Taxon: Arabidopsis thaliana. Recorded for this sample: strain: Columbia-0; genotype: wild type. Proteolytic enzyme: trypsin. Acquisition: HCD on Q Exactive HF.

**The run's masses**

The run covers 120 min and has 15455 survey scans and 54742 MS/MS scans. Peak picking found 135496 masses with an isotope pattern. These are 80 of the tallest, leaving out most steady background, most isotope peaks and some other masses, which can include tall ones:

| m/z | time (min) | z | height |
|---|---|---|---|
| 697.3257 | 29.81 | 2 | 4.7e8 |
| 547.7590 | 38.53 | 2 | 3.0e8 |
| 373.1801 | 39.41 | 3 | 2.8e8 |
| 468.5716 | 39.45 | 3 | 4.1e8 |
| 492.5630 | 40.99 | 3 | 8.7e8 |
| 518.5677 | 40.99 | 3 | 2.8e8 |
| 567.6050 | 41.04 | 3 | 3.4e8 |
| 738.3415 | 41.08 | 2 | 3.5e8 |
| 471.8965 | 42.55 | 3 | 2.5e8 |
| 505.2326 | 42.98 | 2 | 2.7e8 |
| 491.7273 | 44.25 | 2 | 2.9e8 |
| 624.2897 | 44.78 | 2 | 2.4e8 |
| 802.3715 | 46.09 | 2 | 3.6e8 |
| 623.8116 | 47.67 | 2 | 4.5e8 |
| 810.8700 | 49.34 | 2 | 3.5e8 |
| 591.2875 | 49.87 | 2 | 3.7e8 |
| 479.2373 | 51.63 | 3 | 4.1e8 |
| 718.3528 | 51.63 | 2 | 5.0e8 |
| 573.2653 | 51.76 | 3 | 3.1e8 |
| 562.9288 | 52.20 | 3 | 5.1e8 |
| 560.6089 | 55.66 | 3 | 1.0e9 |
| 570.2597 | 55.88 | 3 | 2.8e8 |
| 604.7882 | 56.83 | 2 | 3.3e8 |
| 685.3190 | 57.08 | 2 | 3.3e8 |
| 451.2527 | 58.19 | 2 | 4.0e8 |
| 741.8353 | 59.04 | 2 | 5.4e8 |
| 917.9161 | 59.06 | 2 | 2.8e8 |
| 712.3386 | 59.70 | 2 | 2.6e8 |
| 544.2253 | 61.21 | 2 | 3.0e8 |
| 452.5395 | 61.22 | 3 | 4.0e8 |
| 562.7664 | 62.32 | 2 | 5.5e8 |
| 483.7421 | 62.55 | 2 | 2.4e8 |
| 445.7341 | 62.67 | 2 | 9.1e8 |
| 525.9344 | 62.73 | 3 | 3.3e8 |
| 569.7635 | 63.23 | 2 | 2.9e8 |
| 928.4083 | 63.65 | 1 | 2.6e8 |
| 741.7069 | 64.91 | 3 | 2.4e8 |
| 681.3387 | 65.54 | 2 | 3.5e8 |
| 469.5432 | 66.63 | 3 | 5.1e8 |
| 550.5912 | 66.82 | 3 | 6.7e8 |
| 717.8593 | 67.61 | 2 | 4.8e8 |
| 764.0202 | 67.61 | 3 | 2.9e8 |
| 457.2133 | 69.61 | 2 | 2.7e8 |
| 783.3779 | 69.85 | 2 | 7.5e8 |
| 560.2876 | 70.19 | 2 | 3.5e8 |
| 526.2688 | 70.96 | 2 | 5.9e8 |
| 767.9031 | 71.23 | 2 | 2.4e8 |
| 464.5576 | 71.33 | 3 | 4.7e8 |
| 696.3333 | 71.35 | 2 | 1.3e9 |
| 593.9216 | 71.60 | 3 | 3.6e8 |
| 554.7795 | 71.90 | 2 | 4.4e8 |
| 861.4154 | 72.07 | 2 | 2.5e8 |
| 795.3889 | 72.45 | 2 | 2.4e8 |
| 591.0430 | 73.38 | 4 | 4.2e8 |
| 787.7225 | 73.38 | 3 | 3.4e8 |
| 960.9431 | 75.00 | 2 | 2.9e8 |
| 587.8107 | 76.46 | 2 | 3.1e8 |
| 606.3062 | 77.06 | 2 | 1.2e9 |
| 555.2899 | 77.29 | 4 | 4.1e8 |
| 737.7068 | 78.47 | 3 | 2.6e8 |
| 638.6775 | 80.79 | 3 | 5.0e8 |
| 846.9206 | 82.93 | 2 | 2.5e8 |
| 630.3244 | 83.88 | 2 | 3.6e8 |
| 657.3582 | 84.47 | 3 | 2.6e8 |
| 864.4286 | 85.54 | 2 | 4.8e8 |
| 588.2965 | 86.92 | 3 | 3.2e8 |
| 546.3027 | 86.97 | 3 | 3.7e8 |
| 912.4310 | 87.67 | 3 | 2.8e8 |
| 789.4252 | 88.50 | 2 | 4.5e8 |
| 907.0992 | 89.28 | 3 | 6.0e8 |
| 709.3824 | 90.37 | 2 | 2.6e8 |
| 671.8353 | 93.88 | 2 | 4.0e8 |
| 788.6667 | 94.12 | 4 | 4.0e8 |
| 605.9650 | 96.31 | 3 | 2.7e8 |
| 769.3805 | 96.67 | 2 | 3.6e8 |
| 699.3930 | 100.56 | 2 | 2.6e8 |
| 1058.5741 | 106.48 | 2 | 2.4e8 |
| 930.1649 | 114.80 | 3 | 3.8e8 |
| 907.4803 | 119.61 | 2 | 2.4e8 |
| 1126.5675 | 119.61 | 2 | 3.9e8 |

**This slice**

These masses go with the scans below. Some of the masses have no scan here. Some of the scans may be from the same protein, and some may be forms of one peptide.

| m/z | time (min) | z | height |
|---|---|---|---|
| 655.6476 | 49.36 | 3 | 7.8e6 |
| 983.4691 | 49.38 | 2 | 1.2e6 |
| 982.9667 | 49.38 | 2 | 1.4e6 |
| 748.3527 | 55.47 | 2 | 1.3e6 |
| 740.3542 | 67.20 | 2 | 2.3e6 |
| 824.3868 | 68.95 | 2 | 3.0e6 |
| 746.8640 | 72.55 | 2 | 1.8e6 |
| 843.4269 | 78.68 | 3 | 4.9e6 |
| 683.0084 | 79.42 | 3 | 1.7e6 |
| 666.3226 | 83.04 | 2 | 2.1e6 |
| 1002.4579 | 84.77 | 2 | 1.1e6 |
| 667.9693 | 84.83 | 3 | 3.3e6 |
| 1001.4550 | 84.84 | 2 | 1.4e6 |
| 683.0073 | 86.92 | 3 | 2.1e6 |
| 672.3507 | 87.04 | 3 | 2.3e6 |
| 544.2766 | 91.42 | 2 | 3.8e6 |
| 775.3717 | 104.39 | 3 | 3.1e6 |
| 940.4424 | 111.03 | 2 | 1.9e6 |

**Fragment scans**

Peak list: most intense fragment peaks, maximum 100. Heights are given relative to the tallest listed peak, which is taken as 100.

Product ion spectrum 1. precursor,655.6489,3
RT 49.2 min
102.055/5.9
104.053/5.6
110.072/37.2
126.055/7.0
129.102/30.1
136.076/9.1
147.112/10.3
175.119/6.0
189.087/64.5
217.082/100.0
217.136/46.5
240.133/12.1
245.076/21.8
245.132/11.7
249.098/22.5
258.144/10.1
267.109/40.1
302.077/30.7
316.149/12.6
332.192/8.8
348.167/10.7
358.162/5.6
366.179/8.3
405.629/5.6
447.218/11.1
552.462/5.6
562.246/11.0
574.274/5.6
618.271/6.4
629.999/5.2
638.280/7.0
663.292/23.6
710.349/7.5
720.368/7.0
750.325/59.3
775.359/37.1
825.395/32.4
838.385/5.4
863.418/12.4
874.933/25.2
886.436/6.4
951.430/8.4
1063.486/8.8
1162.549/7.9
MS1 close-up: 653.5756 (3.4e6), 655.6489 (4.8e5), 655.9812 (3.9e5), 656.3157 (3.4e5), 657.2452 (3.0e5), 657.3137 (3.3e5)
Fragment annotation:
147.112: y1 +K
332.192: y3 +NA
447.218: y4 +D
562.246: y5 +D
663.292: y6 +T
750.325: y7 +S
1063.486: y10 +EAL
1162.549: y11 +V
710.349: y13²⁺ +EK
825.395: y15²⁺ +TE
874.933: y16²⁺ +V
217.082: b2 +SE
316.149: b3 +V
129.102: y1-H2O
189.087: a2
240.133: int(EK-H2O)
258.144: int(EK)
102.055: imm E
Candidates, best first:
1) SEVTEEKVEALSTDDNAK	0.99

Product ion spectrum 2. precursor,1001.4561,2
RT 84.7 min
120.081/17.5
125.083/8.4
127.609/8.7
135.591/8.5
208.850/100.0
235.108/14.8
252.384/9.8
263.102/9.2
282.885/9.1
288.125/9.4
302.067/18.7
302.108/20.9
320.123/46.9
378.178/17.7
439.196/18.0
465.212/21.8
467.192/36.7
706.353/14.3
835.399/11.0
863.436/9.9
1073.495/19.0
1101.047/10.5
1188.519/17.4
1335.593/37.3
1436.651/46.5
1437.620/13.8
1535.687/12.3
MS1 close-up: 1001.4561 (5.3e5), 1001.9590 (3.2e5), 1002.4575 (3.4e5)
Fragment annotation:
378.178: y3 +C(cam)AK
465.212: y4 +S
706.353: y7 +AAV
835.399: y8 +E
1073.495: y10 +TH
1188.519: y11 +D
1335.593: y12 +F
1436.651: y13 +T
1535.687: y14 +V
263.102: b2 +DF
320.123: b3 +G
467.192: b4 +F
302.108: b3-H2O
235.108: a2
439.196: a4
120.081: imm F
Candidates, best first:
1) DFGFVTFDTHEAAVSC(cam)AK	0.99

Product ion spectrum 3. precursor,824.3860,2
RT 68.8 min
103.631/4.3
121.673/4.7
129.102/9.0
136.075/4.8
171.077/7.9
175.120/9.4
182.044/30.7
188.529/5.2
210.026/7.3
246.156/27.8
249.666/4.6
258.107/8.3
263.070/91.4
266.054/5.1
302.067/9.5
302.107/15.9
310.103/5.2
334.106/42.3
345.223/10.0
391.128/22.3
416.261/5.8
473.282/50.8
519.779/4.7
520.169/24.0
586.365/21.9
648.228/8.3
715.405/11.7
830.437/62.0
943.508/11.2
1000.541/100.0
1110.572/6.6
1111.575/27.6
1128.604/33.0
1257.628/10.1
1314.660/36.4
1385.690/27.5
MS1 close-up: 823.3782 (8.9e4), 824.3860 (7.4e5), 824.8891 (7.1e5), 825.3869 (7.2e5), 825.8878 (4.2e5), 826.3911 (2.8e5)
Fragment annotation:
175.120: y1 +R
246.156: y2 +A
345.223: y3 +V
416.261: y4 +A
473.282: y5 +G
586.365: y6 +L
715.405: y7 +E
830.437: y8 +D
943.508: y9 +I
1000.541: y10 +G
1128.604: y11 +Q
1257.628: y12 +E
1314.660: y13 +G
1385.690: y14 +A
263.070: b2 +DM(ox)
334.106: b3 +A
391.128: b4 +G
520.169: b5 +E
648.228: b6 +Q
1111.575: y11-NH3
258.107: int(EQ)
Candidates, best first:
1) DM(ox)AGEQGIDELGAVAR	0.99

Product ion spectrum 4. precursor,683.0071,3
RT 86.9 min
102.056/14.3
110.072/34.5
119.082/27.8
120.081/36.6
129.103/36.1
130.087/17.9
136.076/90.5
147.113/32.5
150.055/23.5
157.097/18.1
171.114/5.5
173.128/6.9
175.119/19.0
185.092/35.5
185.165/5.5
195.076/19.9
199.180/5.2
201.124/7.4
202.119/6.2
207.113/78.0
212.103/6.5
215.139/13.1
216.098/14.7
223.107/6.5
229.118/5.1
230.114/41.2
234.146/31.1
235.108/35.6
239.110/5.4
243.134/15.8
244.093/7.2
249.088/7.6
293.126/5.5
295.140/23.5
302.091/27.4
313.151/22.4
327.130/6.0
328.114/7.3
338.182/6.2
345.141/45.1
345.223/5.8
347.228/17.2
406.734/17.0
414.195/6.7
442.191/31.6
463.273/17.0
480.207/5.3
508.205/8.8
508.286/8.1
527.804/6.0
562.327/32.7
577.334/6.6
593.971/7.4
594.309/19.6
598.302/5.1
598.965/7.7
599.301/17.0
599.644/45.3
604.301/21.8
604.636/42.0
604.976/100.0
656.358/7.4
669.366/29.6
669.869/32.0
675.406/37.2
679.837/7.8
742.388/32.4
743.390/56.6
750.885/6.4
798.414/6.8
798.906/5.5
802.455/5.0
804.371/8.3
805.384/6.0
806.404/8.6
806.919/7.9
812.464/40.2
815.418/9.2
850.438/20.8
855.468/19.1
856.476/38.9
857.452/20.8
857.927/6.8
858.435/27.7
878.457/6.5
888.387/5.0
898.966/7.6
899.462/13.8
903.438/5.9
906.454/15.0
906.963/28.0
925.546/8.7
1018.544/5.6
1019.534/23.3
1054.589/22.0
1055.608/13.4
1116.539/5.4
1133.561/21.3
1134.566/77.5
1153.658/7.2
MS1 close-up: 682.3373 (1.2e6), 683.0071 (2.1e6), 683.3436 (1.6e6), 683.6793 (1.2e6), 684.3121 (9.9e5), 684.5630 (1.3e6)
Fragment annotation:
147.113: y1 +K
234.146: y2 +S
347.228: y3 +L
562.327: y5 +SQ
675.406: y6 +L
812.464: y7 +H
406.734: y7²⁺
925.546: y8 +I
463.273: y8²⁺
1054.589: y9 +E
527.804: y9²⁺
1153.658: y10 +V
577.334: y10²⁺
750.885: y12²⁺ +EW(diox)
858.435: y14²⁺ +SQ
906.963: y15²⁺ +P
604.976: y15³⁺
235.108: b2 +YA
129.103: y1-H2O
130.087: y1-NH3
806.404: y13-NH3²⁺
207.113: a2
295.140: int(PSQ-H2O)
313.151: int(PSQ)
327.130: int(SQE-H2O)
338.182: int(HLS)
345.141: int(SQE)
442.191: int(PSQE)
102.056: imm E
110.072: imm H
136.076: imm Y
Candidates, best first:
1) YAPSQEW(diox)VEIHLSQLSK	0.85

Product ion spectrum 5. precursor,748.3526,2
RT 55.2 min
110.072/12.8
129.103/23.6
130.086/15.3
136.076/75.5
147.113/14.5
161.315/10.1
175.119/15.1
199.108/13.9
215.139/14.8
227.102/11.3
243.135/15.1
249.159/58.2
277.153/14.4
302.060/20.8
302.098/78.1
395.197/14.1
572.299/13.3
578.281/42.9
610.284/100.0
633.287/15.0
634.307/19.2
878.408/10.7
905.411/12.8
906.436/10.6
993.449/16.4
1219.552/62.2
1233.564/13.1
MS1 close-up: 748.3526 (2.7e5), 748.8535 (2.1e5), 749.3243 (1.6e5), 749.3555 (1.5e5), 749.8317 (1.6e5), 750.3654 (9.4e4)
Fragment annotation:
147.113: y1 +K
395.197: y3 +TM(ox)
993.449: y9
1219.552: y11 +PE
610.284: y11²⁺
277.153: b2 +LY
129.103: y1-H2O
130.086: y1-NH3
578.281: y11-CH4SO²⁺
249.159: a2
199.108: int(PE-CO)
215.139: int(LT)
227.102: int(PE)
136.076: imm Y
Candidates, best first:
1) LYPEDESGPLTM(ox)K	0.90

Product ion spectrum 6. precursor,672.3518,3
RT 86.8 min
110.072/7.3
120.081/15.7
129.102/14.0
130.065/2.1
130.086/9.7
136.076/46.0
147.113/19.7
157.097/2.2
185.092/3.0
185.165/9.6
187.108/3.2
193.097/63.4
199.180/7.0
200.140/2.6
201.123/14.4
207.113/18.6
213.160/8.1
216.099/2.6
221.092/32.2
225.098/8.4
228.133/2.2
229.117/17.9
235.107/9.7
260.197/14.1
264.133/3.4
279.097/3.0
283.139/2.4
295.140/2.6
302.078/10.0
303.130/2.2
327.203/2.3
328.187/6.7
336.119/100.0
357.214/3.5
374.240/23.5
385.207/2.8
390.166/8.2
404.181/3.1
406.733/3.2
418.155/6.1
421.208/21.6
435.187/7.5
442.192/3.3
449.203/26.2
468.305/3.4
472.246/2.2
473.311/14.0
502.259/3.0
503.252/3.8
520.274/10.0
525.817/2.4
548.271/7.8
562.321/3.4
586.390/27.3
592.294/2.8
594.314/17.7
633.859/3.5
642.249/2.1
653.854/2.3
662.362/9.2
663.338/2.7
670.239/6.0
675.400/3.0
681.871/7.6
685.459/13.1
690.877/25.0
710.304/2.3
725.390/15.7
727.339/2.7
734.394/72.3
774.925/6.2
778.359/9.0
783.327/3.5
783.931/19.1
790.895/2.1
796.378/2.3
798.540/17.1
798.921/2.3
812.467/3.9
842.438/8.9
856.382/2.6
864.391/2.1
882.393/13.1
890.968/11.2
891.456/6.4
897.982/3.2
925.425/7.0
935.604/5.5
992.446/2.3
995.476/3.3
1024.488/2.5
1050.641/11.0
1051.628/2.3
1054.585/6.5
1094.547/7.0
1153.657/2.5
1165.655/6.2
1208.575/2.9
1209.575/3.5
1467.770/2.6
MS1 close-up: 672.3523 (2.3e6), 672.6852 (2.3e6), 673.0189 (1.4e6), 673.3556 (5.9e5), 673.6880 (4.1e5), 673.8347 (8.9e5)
Against scan 4, the neutral mass is about 31.97 Da lighter. The peaks in common include scan 4's b2, y1, y5, y6, y7, y7²⁺, y9 and y10. Shifted by that mass, divided by the ion's charge: that scan's y14²⁺ to 842.438, y15²⁺ to 890.968, y15³⁺ to 594.314.
Fragment annotation:
147.113: y1 +K
562.321: y5
675.400: y6 +L
812.467: y7 +H
406.733: y7²⁺
1054.585: y9 +EI
1153.657: y10 +V
798.921: y13²⁺ +QEW
842.438: y14²⁺ +S
890.968: y15²⁺ +P
594.314: y15³⁺
235.107: b2 +YA
891.456: b15²⁺
129.102: y1-H2O
130.086: y1-NH3
207.113: a2
110.072: imm H
136.076: imm Y
Candidates, best first:
1) YAPSQEWVEIHLSQLSK	0.90

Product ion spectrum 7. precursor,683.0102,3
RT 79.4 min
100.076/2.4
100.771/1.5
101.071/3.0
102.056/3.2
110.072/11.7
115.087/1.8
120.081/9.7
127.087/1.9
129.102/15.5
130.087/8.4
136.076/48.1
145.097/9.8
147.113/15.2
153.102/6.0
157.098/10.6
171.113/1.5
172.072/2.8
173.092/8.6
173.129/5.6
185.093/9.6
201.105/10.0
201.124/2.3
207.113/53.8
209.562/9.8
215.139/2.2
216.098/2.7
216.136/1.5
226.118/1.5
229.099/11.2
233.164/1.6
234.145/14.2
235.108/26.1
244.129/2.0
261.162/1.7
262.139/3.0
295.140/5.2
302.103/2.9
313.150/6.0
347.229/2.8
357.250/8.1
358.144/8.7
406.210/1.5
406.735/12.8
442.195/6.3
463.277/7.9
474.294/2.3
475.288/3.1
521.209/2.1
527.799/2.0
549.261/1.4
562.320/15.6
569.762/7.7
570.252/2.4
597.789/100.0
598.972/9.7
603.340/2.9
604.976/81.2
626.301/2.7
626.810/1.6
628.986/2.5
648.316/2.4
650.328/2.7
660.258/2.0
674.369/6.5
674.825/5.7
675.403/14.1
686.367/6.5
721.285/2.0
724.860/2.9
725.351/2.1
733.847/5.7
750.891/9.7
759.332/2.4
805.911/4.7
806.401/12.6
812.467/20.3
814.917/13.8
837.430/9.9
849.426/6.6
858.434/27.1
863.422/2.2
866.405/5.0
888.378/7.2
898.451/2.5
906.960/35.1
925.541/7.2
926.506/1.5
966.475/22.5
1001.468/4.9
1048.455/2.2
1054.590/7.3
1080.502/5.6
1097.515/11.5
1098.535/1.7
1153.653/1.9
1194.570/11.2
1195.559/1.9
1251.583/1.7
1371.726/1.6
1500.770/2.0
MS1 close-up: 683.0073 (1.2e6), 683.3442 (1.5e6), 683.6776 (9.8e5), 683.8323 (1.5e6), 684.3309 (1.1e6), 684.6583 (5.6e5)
The same precursor as scan 4, but 8 min earlier. Shared peaks include that scan's y8²⁺, y9, y9²⁺, y10, y12²⁺, y14²⁺, y15²⁺ and y15³⁺.
Fragment annotation:
147.113: y1 +K
234.145: y2 +S
347.229: y3 +L
475.288: y4 +Q
562.320: y5 +S
675.403: y6 +L
812.467: y7 +H
406.735: y7²⁺
925.541: y8 +I
463.277: y8²⁺
1054.590: y9 +E
527.799: y9²⁺
1153.653: y10 +V
1371.726: y11 +W(diox)
686.367: y11²⁺
1500.770: y12 +E
750.891: y12²⁺
814.917: y13²⁺ +Q
858.434: y14²⁺ +S
906.960: y15²⁺ +P
604.976: y15³⁺
235.108: b2 +YA
129.102: y1-H2O
130.087: y1-NH3
216.136: y2-H2O
805.911: y13-H2O²⁺
806.401: y13-NH3²⁺
849.426: y14-H2O²⁺
207.113: a2
157.098: int(PS-CO)
173.129: int(LS-CO)
185.093: int(PS)
201.124: int(LS)
216.098: int(SQ)
295.140: int(PSQ-H2O)
313.150: int(PSQ)
442.195: int(PSQE)
660.258: int(PSQEW(diox))
759.332: int(PSQEW(diox)V)
101.071: imm Q
102.056: imm E
110.072: imm H
136.076: imm Y
Candidates, best first:
1) YAPSQEW(diox)VEIHLSQLSK	0.90

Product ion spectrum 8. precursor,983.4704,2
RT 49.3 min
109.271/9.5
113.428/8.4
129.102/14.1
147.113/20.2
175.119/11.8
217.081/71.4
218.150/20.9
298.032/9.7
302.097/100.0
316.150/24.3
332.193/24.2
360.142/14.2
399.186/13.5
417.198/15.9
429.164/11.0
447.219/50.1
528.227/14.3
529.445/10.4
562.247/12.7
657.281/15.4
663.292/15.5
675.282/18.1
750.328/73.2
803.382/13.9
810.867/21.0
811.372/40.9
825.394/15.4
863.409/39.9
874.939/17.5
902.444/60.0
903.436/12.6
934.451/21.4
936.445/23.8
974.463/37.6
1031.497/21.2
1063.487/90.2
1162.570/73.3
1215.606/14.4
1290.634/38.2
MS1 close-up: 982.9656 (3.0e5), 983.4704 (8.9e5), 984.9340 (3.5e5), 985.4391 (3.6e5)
Fragment annotation:
147.113: y1 +K
218.150: y2 +A
332.193: y3 +N
447.219: y4 +D
562.247: y5 +D
663.292: y6 +T
750.328: y7 +S
863.409: y8 +L
934.451: y9 +A
1063.487: y10 +E
1162.570: y11 +V
1290.634: y12 +K
825.394: y15²⁺ +TEE
874.939: y16²⁺ +V
217.081: b2 +SE
316.150: b3 +V
417.198: b4 +T
675.282: b6 +EE
803.382: b7 +K
902.444: b8 +V
1031.497: b9 +E
1215.606: b11 +AL
129.102: y1-H2O
399.186: b4-H2O
528.227: b5-H2O
657.281: b6-H2O
974.463: precursor-NH3²⁺
360.142: int(TEE)
Candidates, best first:
1) SEVTEEKVEALSTDDNAK as its M+1 isotope	0.99

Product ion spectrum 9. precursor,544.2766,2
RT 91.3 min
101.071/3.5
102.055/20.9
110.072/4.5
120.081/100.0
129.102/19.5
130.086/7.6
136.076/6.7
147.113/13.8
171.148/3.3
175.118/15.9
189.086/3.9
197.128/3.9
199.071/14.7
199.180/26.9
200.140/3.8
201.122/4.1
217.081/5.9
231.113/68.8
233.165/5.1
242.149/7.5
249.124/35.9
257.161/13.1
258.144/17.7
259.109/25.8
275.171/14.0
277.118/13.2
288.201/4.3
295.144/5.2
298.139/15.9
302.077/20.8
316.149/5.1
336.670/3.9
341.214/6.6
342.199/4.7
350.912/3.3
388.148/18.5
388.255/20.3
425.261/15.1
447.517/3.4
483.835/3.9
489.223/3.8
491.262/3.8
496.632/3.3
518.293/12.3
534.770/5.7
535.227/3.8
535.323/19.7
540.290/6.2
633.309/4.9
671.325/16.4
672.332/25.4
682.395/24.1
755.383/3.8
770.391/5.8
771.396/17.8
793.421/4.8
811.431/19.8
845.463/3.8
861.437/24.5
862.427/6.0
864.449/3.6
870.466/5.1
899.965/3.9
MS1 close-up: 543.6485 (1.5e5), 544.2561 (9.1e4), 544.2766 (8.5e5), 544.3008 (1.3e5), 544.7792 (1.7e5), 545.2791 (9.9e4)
Fragment annotation:
147.113: y1 +K
275.171: y2 +Q
388.255: y3 +L
535.323: y4 +F
682.395: y5 +F
811.431: y6 +E
277.118: b2 +EF
129.102: y1-H2O
130.086: y1-NH3
257.161: y2-H2O
258.144: y2-NH3
518.293: y4-NH3
793.421: y6-H2O
259.109: b2-H2O
388.148: b3-H2O
102.055: a1
249.124: a2
242.149: int(LQ)
295.144: int(FF)
101.071: imm Q
120.081: imm F
Candidates, best first:
1) EFEFFLQK	0.99

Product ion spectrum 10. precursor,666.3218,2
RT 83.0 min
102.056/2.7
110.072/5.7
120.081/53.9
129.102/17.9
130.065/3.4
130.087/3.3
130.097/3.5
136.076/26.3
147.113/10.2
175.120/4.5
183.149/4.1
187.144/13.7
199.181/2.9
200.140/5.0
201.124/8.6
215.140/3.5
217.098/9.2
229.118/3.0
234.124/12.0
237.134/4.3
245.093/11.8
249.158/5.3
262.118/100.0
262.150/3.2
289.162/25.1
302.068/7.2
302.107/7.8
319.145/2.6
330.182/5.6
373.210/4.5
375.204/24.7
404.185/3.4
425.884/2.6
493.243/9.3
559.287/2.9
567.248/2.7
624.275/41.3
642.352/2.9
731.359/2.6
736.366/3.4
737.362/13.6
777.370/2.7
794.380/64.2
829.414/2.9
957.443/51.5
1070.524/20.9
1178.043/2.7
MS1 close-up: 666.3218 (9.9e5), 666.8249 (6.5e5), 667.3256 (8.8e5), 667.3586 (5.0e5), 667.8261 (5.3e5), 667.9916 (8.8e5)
Fragment annotation:
175.120: y1 +R
289.162: y2 +N
404.185: y3 +D
567.248: y4 +Y
624.275: y5 +G
737.362: y6 +L
794.380: y7 +G
957.443: y8 +Y
1070.524: y9 +L
262.118: b2 +FN
375.204: b3 +L
245.093: b2-NH3
234.124: a2
120.081: imm F
136.076: imm Y
Candidates, best first:
1) FNLYGLGYDNR	0.99

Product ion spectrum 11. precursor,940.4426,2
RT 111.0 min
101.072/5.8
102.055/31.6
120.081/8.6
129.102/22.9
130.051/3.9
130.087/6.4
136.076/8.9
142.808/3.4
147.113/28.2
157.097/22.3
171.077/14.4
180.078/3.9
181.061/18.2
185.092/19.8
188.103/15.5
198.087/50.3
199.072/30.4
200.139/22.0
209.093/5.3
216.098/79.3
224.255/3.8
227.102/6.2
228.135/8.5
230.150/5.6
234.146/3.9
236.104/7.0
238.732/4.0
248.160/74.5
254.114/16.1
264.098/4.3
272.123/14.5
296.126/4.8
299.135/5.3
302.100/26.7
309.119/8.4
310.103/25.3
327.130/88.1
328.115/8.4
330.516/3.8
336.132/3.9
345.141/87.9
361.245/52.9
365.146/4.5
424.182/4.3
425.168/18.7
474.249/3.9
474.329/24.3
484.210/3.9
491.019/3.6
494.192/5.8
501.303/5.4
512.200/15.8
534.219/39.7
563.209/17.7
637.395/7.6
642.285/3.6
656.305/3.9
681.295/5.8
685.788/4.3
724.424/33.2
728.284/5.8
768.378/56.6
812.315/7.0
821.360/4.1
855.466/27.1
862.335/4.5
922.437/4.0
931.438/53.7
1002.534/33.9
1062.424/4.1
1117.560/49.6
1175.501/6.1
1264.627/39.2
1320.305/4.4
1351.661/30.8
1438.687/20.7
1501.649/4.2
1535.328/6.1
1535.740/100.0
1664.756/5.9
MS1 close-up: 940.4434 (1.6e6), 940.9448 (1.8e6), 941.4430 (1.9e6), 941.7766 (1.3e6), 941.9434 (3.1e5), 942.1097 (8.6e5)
Fragment annotation:
147.113: y1 +K
248.160: y2 +T
361.245: y3 +I
474.329: y4 +I
637.395: y5 +Y
724.424: y6 +S
855.466: y7 +M
1002.534: y8 +F
1117.560: y9 +D
1264.627: y10 +F
1351.661: y11 +S
1438.687: y12 +S
1535.740: y13 +P
768.378: y13²⁺
216.098: b2 +QS
345.141: b3 +E
129.102: y1-H2O
130.087: y1-NH3
230.150: y2-H2O
198.087: b2-H2O
199.072: b2-NH3
327.130: b3-H2O
328.115: b3-NH3
424.182: b4-H2O
425.168: b4-NH3
512.200: b5-NH3
101.072: a1
188.103: a2
931.438: precursor-H2O²⁺
157.097: int(PS-CO)
185.092: int(PS)
209.093: int(EP-H2O)
227.102: int(EP)
254.114: int(PSS-H2O)
272.123: int(PSS)
534.219: int(PSSFD)
102.055: imm E
120.081: imm F
136.076: imm Y
Candidates, best first:
1) QSEPSSFDFMSYIITK	0.99

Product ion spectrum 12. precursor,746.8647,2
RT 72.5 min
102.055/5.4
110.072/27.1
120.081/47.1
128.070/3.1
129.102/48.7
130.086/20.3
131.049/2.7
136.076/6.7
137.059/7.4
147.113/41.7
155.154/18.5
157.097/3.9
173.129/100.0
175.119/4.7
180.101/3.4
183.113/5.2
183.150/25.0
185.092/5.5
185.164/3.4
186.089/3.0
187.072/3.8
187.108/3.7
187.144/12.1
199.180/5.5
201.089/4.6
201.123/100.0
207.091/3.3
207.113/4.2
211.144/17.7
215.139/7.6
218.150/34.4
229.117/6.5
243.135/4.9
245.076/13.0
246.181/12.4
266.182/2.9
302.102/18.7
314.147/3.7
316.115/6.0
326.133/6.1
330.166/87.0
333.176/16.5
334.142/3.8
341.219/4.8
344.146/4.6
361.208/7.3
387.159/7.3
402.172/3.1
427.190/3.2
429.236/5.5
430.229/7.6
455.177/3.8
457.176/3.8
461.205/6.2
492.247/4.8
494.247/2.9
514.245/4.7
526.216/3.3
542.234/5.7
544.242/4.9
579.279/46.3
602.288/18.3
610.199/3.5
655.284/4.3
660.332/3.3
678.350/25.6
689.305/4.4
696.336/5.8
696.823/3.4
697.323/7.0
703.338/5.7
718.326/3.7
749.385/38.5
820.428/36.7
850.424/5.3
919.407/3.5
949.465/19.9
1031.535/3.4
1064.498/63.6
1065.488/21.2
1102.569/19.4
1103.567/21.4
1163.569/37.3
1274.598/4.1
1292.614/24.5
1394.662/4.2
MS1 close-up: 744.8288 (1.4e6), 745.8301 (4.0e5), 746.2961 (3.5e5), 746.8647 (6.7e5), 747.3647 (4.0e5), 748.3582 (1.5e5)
Fragment annotation:
147.113: y1 +K
246.181: y2 +V
361.208: y3 +D
492.247: y4 +M
579.279: y5 +S
678.350: y6 +V
749.385: y7 +A
820.428: y8 +A
949.465: y9 +E
1064.498: y10 +D
1163.569: y11 +V
1292.614: y12 +E
703.338: y13²⁺ +L
201.123: b2 +SL
330.166: b3 +E
429.236: b4 +V
129.102: y1-H2O
130.086: y1-NH3
660.332: y6-H2O
1274.598: y12-H2O
183.113: b2-H2O
173.129: a2
187.108: int(VS)
201.089: int(EA)
215.139: int(LE-CO)
229.117: int(EV)
243.135: int(LE)
245.076: int(DE)
316.115: int(DEA)
326.133: int(EVD-H2O)
344.146: int(EVD)
102.055: imm E
Candidates, best first:
1) SLEVDEAAVSMDVK	0.99

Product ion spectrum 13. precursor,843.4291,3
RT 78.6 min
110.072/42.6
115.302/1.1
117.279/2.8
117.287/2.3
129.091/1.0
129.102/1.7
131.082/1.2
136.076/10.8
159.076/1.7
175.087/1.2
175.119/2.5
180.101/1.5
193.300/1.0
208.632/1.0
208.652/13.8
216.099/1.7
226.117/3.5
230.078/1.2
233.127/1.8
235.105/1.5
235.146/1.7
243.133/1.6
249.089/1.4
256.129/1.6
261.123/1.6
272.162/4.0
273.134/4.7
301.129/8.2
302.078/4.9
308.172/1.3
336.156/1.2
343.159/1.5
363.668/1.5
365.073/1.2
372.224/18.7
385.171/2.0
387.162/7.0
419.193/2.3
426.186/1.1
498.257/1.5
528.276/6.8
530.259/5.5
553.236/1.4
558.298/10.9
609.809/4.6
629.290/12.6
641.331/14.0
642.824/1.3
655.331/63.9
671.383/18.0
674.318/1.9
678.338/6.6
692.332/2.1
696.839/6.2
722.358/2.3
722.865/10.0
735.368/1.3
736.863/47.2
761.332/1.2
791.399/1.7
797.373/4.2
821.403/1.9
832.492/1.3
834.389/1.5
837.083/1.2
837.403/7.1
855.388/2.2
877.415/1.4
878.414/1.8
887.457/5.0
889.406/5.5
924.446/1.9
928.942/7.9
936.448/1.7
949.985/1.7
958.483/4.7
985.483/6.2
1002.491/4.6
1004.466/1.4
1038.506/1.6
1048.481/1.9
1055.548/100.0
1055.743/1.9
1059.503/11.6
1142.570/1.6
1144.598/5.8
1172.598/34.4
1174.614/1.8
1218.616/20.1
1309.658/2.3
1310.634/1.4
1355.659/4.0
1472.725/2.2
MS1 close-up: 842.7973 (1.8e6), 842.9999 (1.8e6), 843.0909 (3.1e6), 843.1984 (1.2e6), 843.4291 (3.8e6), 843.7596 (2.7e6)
Fragment annotation:
175.119: y1 +R
558.298: y5
671.383: y6 +I
887.457: y8 +TD
958.483: y9 +A
1055.548: y10 +P
528.276: y10²⁺
1218.616: y11 +Y
609.809: y11²⁺
1355.659: y12 +H
678.338: y12²⁺
949.985: y17²⁺
387.162: b3 +RDD
629.290: b5 +LE
889.406: b7 +PY
1002.491: b8 +I
1059.503: b9 +G
530.259: b9²⁺
1172.598: b10 +L
1309.658: b11 +H
655.331: b11²⁺
1472.725: b12 +Y
736.863: b12²⁺
928.942: b16²⁺
985.483: b17²⁺ +I
1144.598: a10
837.083: precursor-H2O³⁺
837.403: precursor-NH3³⁺
131.082: int(AS-CO)
159.076: int(AS)
226.117: int(PQ)
233.127: int(PY-CO)
243.133: int(LE)
261.123: int(PY)
273.134: int(HY-CO)
301.129: int(HY)
308.172: int(GLH)
385.171: int(PATD)
498.257: int(PATDI)
110.072: imm H
136.076: imm Y
Candidates, best first:
1) RDDLEPYIGLHYPATDIPQASR as its M+1 isotope	0.99

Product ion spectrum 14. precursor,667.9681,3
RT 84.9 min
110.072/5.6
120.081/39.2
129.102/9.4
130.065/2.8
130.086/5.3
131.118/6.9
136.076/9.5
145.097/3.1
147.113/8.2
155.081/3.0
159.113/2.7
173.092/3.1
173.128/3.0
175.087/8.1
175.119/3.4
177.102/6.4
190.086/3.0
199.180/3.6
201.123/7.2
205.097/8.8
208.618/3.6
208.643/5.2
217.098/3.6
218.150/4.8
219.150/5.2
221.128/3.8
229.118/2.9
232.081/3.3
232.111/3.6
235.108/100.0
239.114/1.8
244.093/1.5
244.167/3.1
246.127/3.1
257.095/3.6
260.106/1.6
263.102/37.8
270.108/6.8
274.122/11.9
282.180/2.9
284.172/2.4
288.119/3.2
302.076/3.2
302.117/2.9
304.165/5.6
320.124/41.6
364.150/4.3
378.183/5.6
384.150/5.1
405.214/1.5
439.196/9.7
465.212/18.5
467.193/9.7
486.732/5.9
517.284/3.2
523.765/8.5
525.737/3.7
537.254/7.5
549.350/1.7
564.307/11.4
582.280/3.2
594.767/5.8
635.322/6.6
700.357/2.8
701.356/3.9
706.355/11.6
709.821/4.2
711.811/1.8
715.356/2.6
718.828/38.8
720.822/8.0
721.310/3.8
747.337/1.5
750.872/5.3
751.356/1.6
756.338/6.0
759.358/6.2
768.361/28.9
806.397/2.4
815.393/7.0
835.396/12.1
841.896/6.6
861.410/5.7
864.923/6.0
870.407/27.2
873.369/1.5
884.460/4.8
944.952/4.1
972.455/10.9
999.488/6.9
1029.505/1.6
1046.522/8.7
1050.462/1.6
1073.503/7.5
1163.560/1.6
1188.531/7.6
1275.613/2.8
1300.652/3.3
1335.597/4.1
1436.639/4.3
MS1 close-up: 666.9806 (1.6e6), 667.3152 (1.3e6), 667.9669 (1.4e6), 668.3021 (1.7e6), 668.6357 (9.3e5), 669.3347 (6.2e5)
The same neutral mass as scan 2, at another charge and at about the same time. The peaks in common include that scan's y3, y4, y7, y8, y10, y11, y12 and y13.
Fragment annotation:
147.113: y1 +K
218.150: y2 +A
378.183: y3 +C(cam)
465.212: y4 +S
635.322: y6 +AV
706.355: y7 +A
835.396: y8 +E
972.455: y9 +H
486.732: y9²⁺
1073.503: y10 +T
537.254: y10²⁺
1188.531: y11 +D
594.767: y11²⁺
1335.597: y12 +F
1436.639: y13 +T
718.828: y13²⁺
768.361: y14²⁺ +V
841.896: y15²⁺ +F
870.407: y16²⁺ +G
263.102: b2 +DF
320.124: b3 +G
467.193: b4 +F
129.102: y1-H2O
130.086: y1-NH3
201.123: y2-NH3
709.821: y13-H2O²⁺
759.358: y14-H2O²⁺
302.117: b3-H2O
235.108: a2
439.196: a4
177.102: int(FG-CO)
205.097: int(FG)
239.114: int(TH)
304.165: int(GFV)
364.150: int(TFD)
405.214: int(GFVT)
110.072: imm H
120.081: imm F
Candidates, best first:
1) DFGFVTFDTHEAAVSC(cam)AK	0.90

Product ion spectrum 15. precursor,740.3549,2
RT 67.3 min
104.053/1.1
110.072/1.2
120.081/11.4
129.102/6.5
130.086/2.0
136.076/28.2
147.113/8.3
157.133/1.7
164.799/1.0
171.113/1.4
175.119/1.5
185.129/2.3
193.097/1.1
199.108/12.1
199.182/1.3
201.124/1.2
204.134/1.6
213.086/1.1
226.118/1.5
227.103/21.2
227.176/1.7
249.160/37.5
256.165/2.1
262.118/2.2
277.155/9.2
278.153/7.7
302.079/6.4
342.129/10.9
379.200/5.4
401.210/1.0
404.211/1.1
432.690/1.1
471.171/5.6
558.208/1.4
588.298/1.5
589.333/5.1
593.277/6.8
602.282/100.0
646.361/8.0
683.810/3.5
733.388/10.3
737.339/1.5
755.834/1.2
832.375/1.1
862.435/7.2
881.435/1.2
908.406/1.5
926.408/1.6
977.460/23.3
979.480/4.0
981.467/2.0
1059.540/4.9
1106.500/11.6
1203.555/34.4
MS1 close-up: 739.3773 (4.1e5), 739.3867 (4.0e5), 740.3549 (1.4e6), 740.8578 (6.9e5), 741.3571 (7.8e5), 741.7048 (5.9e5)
Against scan 5, the neutral mass is about 16.00 Da lighter. Recurring here: scan 5's b2 and y1. Moved by the same mass, divided by the ion's charge: that scan's y3 to 379.200, y9 to 977.460, y11 to 1203.555, y11²⁺ to 602.282.
Fragment annotation:
147.113: y1 +K
278.153: y2 +M
379.200: y3 +T
589.333: y5 +PL
646.361: y6 +G
733.388: y7 +S
862.435: y8 +E
977.460: y9 +D
1106.500: y10 +E
1203.555: y11 +P
602.282: y11²⁺
683.810: y12²⁺ +Y
277.155: b2 +LY
129.102: y1-H2O
130.086: y1-NH3
593.277: y11-H2O²⁺
249.160: a2
199.108: int(PE-CO)
227.103: int(PE)
342.129: int(PED)
471.171: int(PEDE)
558.208: int(PEDES)
104.053: imm M
136.076: imm Y
Candidates, best first:
1) LYPEDESGPLTMK	0.99

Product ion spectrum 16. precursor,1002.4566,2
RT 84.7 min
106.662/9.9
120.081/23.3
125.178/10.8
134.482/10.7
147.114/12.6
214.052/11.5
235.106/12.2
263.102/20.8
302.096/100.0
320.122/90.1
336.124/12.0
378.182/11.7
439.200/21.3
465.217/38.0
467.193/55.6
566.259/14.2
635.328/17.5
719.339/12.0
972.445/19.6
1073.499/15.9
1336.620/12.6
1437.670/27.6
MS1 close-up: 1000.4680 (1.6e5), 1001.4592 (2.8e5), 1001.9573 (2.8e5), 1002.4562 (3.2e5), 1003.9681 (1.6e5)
Fragment annotation:
147.114: y1 +K
378.182: y3 +C(cam)A
465.217: y4 +S
635.328: y6 +AV
972.445: y9 +HEA
1073.499: y10 +T
263.102: b2 +DF
320.122: b3 +G
467.193: b4 +F
566.259: b5 +V
235.106: a2
439.200: a4
120.081: imm F
Candidates, best first:
1) DFGFVTFDTHEAAVSC(cam)AK as its M+2 isotope	0.99

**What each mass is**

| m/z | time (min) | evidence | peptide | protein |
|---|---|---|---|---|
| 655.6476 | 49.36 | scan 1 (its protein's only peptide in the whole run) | SEVTEEKVEALSTDDNAK | Uveal autoantigen with coiled-coil/ankyrin (A0A1P8B3W0) (rests on one peptide) |
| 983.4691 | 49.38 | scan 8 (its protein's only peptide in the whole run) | SEVTEEKVEALSTDDNAK as its M+1 isotope | Uveal autoantigen with coiled-coil/ankyrin (A0A1P8B3W0) (rests on one peptide) |
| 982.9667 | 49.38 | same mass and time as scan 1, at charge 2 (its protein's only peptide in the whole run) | SEVTEEKVEALSTDDNAK | Uveal autoantigen with coiled-coil/ankyrin (A0A1P8B3W0) (rests on one peptide) |
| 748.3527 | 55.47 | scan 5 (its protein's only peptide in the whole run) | LYPEDESGPLTM(ox)K | TAF14B (rests on one peptide) |
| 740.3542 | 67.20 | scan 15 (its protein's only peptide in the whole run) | LYPEDESGPLTMK | TAF14B (rests on one peptide) |
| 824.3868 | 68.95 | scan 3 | DM(ox)AGEQGIDELGAVAR | PHYB |
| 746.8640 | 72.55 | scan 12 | SLEVDEAAVSMDVK | At1g11510 |
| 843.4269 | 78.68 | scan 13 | RDDLEPYIGLHYPATDIPQASR as its M+1 isotope | PHYB |
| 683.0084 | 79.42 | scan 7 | YAPSQEW(diox)VEIHLSQLSK | PHYB |
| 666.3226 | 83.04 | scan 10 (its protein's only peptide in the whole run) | FNLYGLGYDNR | At3g16590 (rests on one peptide) |
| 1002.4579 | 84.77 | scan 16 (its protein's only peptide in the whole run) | DFGFVTFDTHEAAVSC(cam)AK as its M+2 isotope | At2g44720/F16B22.21 (Q8RWQ1) (rests on one peptide) |
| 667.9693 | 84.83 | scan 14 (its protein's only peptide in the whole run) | DFGFVTFDTHEAAVSC(cam)AK | At2g44720/F16B22.21 (Q8RWQ1) (rests on one peptide) |
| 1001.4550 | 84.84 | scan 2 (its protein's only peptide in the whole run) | DFGFVTFDTHEAAVSC(cam)AK | At2g44720/F16B22.21 (Q8RWQ1) (rests on one peptide) |
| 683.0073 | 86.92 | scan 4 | YAPSQEW(diox)VEIHLSQLSK | PHYB |
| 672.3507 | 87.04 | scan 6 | YAPSQEWVEIHLSQLSK | PHYB |
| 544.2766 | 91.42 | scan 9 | EFEFFLQK | At1g11510 |
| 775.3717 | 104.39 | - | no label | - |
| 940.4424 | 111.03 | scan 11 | QSEPSSFDFMSYIITK | GGPPS1 |

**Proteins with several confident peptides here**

- Scans 3, 4, 6, 7 and 13: 3 peptides of Phytochrome B (PHYB, P14713). These scans cover residues 292-313, 639-654 and 1058-1074 of its 1172 residues.
- Scans 9 and 12: 2 peptides of Probable transcription factor At1g11510 (At1g11510, C0SUU6). These scans cover residues 99-112 and 326-333 of its 352 residues.